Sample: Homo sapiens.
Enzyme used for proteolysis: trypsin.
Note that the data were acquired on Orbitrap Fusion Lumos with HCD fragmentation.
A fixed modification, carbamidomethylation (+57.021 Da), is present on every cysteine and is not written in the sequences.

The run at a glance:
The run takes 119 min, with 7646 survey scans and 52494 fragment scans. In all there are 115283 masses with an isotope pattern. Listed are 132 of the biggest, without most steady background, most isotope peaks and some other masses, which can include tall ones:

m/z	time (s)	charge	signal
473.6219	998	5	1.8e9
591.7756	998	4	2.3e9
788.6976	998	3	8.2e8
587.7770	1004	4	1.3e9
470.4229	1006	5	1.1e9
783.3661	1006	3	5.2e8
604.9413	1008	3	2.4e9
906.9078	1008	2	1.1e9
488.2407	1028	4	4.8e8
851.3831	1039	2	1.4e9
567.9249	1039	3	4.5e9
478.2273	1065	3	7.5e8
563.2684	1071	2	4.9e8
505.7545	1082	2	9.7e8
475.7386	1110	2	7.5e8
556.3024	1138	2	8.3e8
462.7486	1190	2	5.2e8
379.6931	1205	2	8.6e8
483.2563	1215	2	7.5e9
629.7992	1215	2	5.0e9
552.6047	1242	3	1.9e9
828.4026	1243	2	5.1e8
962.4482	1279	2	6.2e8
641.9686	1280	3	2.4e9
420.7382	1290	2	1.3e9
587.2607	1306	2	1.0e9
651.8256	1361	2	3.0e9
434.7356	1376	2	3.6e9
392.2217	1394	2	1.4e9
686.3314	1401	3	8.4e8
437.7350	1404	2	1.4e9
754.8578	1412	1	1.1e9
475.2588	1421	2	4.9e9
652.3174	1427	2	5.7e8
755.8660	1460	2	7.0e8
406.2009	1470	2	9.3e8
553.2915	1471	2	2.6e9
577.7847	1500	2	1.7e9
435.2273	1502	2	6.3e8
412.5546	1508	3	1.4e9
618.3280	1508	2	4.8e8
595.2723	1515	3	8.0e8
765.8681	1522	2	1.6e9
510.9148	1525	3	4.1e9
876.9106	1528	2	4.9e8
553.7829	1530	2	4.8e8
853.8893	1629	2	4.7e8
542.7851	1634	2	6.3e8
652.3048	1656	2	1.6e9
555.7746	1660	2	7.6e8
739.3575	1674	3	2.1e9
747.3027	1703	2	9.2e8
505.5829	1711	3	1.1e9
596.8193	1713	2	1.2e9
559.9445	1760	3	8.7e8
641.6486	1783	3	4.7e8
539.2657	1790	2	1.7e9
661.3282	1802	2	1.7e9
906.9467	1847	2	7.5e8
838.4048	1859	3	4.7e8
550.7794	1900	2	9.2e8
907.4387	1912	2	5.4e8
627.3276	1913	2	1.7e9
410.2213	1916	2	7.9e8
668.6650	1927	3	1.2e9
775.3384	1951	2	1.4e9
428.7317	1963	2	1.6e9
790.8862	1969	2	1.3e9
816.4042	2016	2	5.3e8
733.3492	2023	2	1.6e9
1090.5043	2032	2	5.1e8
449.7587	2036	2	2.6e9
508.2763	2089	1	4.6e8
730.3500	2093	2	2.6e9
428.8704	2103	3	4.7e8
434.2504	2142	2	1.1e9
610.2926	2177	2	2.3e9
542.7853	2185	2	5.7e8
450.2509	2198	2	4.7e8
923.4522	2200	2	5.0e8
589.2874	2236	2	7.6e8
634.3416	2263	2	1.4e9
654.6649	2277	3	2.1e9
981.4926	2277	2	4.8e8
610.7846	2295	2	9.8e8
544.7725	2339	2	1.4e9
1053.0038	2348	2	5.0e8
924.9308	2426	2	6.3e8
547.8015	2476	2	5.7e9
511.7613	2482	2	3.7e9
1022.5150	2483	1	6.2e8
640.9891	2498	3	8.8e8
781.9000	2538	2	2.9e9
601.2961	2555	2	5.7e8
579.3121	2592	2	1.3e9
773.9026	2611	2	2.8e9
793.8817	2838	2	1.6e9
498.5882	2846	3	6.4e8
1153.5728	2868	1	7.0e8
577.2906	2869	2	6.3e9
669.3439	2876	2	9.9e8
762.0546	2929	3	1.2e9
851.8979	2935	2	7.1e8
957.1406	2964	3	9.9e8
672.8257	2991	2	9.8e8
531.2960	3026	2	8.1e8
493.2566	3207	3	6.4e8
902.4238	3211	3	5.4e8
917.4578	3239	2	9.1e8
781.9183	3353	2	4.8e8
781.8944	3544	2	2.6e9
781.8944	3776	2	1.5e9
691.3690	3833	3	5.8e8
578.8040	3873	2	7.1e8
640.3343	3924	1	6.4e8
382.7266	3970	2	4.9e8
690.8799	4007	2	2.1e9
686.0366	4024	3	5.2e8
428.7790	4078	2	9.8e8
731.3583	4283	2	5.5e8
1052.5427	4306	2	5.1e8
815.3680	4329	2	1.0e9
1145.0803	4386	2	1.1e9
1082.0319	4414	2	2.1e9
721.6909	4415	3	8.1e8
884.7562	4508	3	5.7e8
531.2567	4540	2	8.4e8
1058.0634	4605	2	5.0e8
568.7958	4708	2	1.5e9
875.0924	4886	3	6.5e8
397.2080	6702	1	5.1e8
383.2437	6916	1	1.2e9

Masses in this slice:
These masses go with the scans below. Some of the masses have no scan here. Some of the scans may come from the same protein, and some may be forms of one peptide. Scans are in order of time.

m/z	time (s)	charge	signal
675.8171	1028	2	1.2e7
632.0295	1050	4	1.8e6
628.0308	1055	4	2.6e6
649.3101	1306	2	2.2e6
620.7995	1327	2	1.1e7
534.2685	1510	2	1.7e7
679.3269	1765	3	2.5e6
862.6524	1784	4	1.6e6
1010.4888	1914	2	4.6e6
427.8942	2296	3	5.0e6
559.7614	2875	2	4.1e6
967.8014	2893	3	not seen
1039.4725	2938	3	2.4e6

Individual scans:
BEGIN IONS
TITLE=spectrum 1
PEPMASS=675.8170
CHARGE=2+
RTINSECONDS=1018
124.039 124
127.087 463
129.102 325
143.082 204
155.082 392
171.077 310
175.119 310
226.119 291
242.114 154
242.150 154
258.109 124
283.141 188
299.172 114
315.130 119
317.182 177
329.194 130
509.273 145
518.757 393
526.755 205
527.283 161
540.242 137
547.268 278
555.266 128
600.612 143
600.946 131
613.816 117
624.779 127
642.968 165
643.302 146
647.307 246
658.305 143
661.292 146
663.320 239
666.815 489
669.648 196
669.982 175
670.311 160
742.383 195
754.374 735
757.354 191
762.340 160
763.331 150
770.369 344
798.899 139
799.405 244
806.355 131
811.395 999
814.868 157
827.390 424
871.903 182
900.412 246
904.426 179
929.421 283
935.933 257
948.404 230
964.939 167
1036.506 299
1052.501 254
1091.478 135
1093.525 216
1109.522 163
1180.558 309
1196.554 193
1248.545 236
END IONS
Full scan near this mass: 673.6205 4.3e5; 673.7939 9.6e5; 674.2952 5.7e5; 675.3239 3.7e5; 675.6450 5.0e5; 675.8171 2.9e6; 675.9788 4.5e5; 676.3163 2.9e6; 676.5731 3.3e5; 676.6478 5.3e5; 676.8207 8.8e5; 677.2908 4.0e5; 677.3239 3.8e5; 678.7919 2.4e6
Rank 1: no confident match

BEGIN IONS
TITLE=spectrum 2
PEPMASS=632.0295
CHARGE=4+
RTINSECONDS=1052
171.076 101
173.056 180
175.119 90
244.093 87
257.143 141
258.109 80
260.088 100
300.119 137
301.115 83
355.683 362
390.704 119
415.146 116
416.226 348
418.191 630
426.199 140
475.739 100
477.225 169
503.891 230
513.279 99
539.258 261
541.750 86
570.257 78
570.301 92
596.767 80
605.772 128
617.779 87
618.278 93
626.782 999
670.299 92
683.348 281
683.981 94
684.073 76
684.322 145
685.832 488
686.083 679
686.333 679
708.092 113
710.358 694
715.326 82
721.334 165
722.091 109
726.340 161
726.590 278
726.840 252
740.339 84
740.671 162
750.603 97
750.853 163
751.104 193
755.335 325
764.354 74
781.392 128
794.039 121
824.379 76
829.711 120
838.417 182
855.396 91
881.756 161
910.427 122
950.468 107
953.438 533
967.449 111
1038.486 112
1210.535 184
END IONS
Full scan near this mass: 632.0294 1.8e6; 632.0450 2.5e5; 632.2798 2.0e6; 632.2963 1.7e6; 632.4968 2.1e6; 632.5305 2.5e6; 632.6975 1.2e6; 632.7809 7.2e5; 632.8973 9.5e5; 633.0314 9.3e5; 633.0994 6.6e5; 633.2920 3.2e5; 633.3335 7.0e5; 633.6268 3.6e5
Rank 1: GDAGPAGP(ox)KGEP(ox)GSP(ox)GENGAP(ox)GQM(ox)GPR
Confidence: very low
Not ruled out: GDAGP(ox)AGPKGEP(ox)GSP(ox)GENGAP(ox)GQM(ox)GPR [very low]
These differ only in where the modification sits.
From: Collagen alpha-1(I) chain (COL1A1, P02452), if the peptide is right
What each peak is (top candidate): 710.358 is y7-64; 953.438 is b11; 755.335 is b17^2; 1210.535 is b14; 838.417 is y9-64; 173.056 is b2; 477.225 is b11^2; 781.392 is y8-64; 605.772 is b14^2; 175.119 is y1; 617.779 is y26^4; 244.093 is b3; 301.115 is b4; 596.767 is b14-18^2

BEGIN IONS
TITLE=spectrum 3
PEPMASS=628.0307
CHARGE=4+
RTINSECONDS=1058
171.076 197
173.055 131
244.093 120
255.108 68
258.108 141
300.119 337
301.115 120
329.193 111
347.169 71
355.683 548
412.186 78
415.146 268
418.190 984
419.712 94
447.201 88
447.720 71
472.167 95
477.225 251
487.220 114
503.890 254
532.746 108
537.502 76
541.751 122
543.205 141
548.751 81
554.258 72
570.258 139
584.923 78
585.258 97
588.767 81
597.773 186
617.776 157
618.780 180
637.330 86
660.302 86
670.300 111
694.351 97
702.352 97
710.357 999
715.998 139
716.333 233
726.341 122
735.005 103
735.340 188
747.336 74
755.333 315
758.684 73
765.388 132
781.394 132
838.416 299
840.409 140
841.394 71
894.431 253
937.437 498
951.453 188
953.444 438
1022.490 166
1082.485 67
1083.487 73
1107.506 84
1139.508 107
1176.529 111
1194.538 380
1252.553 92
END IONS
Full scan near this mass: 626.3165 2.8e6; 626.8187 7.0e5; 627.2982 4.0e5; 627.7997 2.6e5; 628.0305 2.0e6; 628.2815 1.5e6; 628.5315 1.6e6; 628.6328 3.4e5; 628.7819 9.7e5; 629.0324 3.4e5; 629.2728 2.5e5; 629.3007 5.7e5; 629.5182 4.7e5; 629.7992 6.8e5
Rank 1: GDAGPAGPKGEP(ox)GSP(ox)GENGAP(ox)GQM(ox)GPR
Confidence: very low
From: Collagen alpha-1(I) chain (COL1A1, P02452), if the peptide is right
What each peak is: 710.357 is y7-64; 937.437 is b11; 1194.538 is b14; 838.416 is y9-64; 597.773 is b14^2; 781.394 is y8-64; 173.055 is b2; 301.115 is b4; 244.093 is b3; 1176.529 is b14-18; 329.193 is y3; 1107.506 is b13; 588.767 is b14-18^2; 554.258 is b13^2

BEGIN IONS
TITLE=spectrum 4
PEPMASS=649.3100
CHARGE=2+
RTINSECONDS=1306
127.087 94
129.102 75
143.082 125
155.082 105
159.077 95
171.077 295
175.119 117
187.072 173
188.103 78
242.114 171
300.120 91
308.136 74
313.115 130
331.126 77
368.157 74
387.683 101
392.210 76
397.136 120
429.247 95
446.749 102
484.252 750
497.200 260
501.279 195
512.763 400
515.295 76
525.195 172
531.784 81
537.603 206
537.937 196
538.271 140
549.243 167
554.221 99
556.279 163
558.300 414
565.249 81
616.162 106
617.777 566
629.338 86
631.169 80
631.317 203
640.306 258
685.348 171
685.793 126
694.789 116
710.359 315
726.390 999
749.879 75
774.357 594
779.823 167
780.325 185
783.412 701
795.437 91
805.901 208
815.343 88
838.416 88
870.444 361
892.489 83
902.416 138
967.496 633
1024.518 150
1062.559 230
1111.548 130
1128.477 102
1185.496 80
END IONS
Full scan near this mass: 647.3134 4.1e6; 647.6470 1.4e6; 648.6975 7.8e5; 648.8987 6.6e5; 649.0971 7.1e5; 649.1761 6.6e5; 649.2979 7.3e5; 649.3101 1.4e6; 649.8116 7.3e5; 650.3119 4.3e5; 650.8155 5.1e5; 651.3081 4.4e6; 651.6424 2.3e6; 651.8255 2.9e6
Rank 1: GESGPSGPAGPTGAR
Confidence: very high
From: Collagen alpha-1(I) chain (COL1A1, P02452)
What each peak is: 726.390 is y8; 484.252 is y11^2; 783.412 is y9; 967.496 is y11; 558.300 is y6; 512.763 is y12^2; 870.444 is y10; 497.200 is b6-18; 640.306 is p-18^2; 501.279 is y5; 187.072 is b2; 242.114 is int(SGP); 556.279 is y13^2; 1024.518 is y12; 1111.548 is y13; 313.115 is b4-18; 175.119 is y1; 155.082 is int(GP); 554.221 is b7-18; 159.077 is a2; 127.087 is int(GP-28); 629.338 is y7; 331.126 is b4; 392.210 is y9^2

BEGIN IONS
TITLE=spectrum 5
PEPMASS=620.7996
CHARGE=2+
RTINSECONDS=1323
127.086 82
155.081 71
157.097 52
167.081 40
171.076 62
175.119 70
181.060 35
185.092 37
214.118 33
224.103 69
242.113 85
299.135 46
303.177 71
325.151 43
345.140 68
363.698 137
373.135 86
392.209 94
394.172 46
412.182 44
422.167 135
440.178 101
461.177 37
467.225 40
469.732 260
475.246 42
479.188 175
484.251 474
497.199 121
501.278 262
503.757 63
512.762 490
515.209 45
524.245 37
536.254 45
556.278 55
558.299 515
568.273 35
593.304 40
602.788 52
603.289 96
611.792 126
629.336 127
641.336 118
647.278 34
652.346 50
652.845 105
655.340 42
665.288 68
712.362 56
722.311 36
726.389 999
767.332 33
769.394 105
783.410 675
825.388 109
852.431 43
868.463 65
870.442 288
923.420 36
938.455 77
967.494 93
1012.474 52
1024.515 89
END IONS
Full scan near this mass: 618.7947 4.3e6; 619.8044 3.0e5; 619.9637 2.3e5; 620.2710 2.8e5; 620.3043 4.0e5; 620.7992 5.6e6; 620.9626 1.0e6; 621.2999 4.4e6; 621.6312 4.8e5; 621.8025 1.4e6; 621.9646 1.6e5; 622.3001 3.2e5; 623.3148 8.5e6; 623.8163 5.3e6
Relative to scan 4, the neutral mass is about 57.02 Da lighter. Shared peaks include scan 4's y9, y9^2, y10, y11, y11^2, y12, y12^2 and y13^2.
Rank 1: ESGPSGPAGPTGAR
Confidence: very high
From: Collagen alpha-1(I) chain (COL1A1, P02452)
What each peak is: 726.389 is y8; 783.410 is y9; 558.299 is y6; 512.762 is y12^2; 484.251 is y11^2; 870.442 is y10; 501.278 is y5; 363.698 is y8^2; 629.336 is y7; 611.792 is p-18^2; 497.199 is b6-18; 440.178 is b5-18; 392.209 is y9^2; 967.494 is y11; 1024.515 is y12; 242.113 is int(SGP); 127.086 is int(GP-28); 303.177 is y3; 155.081 is int(GP); 175.119 is y1; 224.103 is int(SGP-18); 665.288 is b8-18; 503.757 is y12-18^2; 556.278 is y13^2; 157.097 is int(PS-28); 299.135 is int(GPSG); 515.209 is b6; 852.431 is y10-18; 475.246 is y11-18^2; 167.081 is int(PS-18); 467.225 is int(PSGPAG); 185.092 is int(PS); 722.311 is b9-18

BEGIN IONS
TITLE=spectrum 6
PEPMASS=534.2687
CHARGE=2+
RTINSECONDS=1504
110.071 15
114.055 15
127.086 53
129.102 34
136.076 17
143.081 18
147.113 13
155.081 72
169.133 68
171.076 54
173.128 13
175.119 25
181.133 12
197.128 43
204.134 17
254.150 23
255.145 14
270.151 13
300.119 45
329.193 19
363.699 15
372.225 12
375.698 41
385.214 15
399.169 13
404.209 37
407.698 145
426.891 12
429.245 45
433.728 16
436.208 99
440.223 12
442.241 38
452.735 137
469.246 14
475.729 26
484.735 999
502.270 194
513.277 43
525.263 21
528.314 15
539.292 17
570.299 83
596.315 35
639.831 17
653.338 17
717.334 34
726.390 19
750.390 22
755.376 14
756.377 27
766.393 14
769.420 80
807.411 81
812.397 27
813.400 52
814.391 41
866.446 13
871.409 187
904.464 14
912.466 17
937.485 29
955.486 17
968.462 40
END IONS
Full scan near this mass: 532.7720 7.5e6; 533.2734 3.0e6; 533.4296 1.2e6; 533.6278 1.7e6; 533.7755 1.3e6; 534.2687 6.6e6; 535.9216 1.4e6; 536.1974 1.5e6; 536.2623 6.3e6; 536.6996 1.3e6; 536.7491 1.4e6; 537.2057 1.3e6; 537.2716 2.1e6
Rank 1: VPGPM(ox)GPSGPR
Confidence: very high
From: Collagen alpha-1(I) chain (COL1A1, P02452)
What each peak is: 484.735 is y10^2; 502.270 is p-64^2; 871.409 is y9; 407.698 is y8^2; 452.735 is y10-64^2; 436.208 is y9^2; 570.299 is y6; 807.411 is y9-64; 155.081 is int(PG); 169.133 is a2; 127.086 is int(PG-28); 197.128 is b2; 513.277 is y5; 814.391 is y8; 375.698 is y8-64^2; 968.462 is y10; 404.209 is y9-64^2; 717.334 is y7; 475.729 is y10-18^2; 175.119 is y1; 254.150 is b3; 750.390 is y8-64; 525.263 is p-18^2; 329.193 is y3; 653.338 is y7-64; 255.145 is y2-17; 904.464 is y10-64; 399.169 is int(PGPM(ox))

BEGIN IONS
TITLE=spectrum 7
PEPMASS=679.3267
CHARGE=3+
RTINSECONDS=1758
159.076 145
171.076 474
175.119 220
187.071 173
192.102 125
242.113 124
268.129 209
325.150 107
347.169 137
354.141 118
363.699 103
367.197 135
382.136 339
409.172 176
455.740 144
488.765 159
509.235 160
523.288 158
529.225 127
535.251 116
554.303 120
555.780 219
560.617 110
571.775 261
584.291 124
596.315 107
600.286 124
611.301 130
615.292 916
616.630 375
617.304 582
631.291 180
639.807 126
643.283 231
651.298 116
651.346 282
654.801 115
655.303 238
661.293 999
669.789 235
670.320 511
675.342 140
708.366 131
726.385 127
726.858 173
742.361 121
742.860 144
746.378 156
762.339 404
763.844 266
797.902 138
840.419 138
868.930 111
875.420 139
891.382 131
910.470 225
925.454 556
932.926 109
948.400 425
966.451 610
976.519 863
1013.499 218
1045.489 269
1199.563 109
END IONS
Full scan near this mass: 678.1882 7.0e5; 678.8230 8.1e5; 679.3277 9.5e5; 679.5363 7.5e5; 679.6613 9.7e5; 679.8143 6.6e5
Rank 1: GEP(ox)GPVGVQGP(ox)P(ox)GP(ox)AGEEGKR
Confidence: low
From: Collagen alpha-1(I) chain (COL1A1, P02452), if the peptide is right
What each peak is: 617.304 is y19^3; 925.454 is y19^2; 571.775 is y11^2; 655.303 is y13-18^2; 175.119 is y1; 187.071 is b2; 746.378 is y7; 159.076 is a2; 742.860 is y15^2 M+1; 675.342 is y6; 840.419 is y17^2; 600.286 is y12^2; 742.361 is y15^2; 535.251 is b6-18; 868.930 is y18^2; 1199.563 is y12

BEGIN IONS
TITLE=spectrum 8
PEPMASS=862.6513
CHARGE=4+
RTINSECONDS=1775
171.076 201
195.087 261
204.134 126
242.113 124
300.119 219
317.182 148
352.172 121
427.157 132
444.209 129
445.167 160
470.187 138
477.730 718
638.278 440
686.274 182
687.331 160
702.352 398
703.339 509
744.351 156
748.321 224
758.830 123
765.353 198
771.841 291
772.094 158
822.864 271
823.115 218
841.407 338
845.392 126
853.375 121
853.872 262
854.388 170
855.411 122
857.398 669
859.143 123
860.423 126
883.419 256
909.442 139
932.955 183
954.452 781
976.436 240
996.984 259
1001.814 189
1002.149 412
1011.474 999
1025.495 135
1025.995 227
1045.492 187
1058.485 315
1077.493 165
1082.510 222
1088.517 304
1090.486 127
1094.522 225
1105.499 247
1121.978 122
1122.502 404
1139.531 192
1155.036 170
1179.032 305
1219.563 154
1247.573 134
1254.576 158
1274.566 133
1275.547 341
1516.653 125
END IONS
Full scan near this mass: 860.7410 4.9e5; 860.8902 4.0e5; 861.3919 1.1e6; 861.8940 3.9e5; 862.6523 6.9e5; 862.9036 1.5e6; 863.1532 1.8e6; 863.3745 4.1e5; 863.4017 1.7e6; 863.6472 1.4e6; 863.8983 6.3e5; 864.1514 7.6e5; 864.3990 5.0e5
Rank 1: no peptide assigned

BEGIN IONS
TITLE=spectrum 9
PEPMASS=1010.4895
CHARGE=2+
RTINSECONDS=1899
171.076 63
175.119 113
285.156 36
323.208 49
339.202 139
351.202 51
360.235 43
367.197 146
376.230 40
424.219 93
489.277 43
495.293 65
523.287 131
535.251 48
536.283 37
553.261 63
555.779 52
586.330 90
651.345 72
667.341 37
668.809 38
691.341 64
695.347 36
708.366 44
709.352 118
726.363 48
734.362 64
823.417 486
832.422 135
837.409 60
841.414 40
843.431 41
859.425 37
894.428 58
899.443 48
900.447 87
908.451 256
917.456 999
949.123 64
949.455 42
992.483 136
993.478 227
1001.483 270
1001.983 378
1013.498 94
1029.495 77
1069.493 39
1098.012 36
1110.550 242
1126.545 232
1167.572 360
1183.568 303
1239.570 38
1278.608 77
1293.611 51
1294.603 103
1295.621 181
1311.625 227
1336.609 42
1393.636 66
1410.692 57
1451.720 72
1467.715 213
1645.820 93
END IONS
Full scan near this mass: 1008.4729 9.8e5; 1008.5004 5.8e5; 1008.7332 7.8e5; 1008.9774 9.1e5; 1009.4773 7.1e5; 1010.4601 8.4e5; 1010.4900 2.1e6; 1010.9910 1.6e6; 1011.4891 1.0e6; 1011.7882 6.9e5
Rank 1: GEP(ox)GPVGVQGP(ox)P(ox)GPAGEEGKR
Confidence: moderate
Not ruled out: GEP(ox)GPVGVQGPP(ox)GP(ox)AGEEGKR [very low]
These differ only in where the modification sits.
From: Collagen alpha-1(I) chain (COL1A1, P02452), if the peptide is right
What each peak is (top candidate): 917.456 is y19^2; 823.417 is y17-18^2; 1001.983 is p-17^2; 1183.568 is y12; 1001.483 is p-18^2; 908.451 is y19-18^2; 1126.545 is y11; 1311.625 is y13; 1467.715 is y15; 367.197 is int(P(ox)GPV); 832.422 is y17^2; 523.287 is int(P(ox)GPVGV); 709.352 is b8; 175.119 is y1; 1294.603 is y13-17; 1013.498 is y10; 1645.820 is y17-18; 424.219 is int(P(ox)GPVG); 900.447 is y9; 691.341 is b8-18; 734.362 is y15^2; 553.261 is b6; 171.076 is int(P(ox)G); 837.409 is b9; 894.428 is b10; 1410.692 is y14; 1293.611 is y13-18; 535.251 is b6-18; 489.277 is y4; 360.235 is y3; 843.431 is y8; 285.156 is int(GVQ)

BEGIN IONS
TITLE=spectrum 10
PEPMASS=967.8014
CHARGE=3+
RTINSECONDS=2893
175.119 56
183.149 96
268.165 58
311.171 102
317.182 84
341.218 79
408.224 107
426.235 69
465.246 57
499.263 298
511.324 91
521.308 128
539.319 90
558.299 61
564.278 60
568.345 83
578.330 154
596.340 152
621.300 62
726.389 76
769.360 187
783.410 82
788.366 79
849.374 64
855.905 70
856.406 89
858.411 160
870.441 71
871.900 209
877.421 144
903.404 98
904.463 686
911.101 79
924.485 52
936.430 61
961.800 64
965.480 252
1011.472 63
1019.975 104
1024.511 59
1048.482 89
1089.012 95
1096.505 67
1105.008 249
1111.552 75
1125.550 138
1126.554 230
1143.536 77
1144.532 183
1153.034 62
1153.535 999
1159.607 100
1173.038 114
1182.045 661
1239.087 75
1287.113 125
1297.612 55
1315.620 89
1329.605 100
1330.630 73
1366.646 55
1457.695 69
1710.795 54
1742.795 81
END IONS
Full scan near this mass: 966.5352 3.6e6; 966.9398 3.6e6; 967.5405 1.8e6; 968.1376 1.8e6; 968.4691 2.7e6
Rank 1: unassigned

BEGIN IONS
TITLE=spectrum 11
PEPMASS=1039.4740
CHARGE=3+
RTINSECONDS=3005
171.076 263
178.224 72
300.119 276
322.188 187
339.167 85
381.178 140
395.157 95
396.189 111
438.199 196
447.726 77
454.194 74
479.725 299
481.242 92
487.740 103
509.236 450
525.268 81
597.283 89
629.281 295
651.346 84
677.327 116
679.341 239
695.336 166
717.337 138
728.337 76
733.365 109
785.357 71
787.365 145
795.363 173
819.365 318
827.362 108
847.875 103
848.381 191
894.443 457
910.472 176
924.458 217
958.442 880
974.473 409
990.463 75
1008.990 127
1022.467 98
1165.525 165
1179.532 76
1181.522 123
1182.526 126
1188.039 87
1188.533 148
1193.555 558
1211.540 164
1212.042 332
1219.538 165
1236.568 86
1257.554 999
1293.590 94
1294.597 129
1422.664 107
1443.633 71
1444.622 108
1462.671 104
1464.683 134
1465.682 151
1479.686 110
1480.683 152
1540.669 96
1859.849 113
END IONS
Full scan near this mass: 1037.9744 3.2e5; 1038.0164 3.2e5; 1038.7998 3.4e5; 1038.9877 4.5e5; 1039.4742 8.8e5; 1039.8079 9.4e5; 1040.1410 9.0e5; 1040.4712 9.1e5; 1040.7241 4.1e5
Rank 1: GLP(ox)GP(ox)P(ox)GAP(ox)GPQGFQGPPGEP(ox)GEP(ox)GASGPM(ox)GPR
Confidence: low
From: Collagen alpha-1(I) chain (COL1A1, P02452), if the peptide is right
What each peak is: 1257.554 is y13; 958.442 is y10; 1193.555 is y13-64; 894.443 is y10-64; 509.236 is int(P(ox)GAP(ox)GP); 1212.042 is y25^2 M+1; 819.365 is y17^2; 479.725 is y10^2; 629.281 is y13^2; 300.119 is int(GEP(ox)); 848.381 is y18^2 M+1; 695.336 is b8; 1211.540 is y25^2; 1480.683 is b16 M+1; 787.365 is y17-64^2; 381.178 is int(PPGE); 717.337 is y7; 1294.597 is b14; 677.327 is b8-18; 1859.849 is b20; 396.189 is int(P(ox)GPQ); 1479.686 is b16; 1422.664 is b15; 1462.671 is b16-17; 847.875 is y18^2; 1540.669 is y16; 597.283 is y13-64^2; 339.167 is int(AP(ox)GP); 447.726 is y10-64^2; 454.194 is int(P(ox)GP(ox)P(ox)G)

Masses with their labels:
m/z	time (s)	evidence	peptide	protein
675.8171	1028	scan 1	no label	-
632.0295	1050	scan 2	GDAGPAGP(ox)KGEP(ox)GSP(ox)GENGAP(ox)GQM(ox)GPR (only a guess)	COL1A1, if the peptide is right
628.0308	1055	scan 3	GDAGPAGPKGEP(ox)GSP(ox)GENGAP(ox)GQM(ox)GPR (only a guess)	COL1A1, if the peptide is right
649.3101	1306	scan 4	GESGPSGPAGPTGAR	COL1A1
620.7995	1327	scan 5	ESGPSGPAGPTGAR	COL1A1
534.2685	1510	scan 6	VPGPM(ox)GPSGPR	COL1A1
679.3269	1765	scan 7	GEP(ox)GPVGVQGP(ox)P(ox)GP(ox)AGEEGKR (only a guess)	COL1A1, if the peptide is right
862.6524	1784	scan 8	no label	-
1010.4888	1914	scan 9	GEP(ox)GPVGVQGP(ox)P(ox)GPAGEEGKR (uncertain)	COL1A1, if the peptide is right
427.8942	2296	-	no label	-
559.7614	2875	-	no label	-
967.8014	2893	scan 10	no label	-
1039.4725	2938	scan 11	GLP(ox)GP(ox)P(ox)GAP(ox)GPQGFQGPPGEP(ox)GEP(ox)GASGPM(ox)GPR (only a guess)	COL1A1, if the peptide is right

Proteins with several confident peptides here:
- Scans 4, 5 and 6: 3 peptides of Collagen alpha-1(I) chain (COL1A1, P02452). These scans cover residues 177-187 and 782-796 of its 1464 residues. Scans 2, 3, 7, 9 and 11 may belong here too.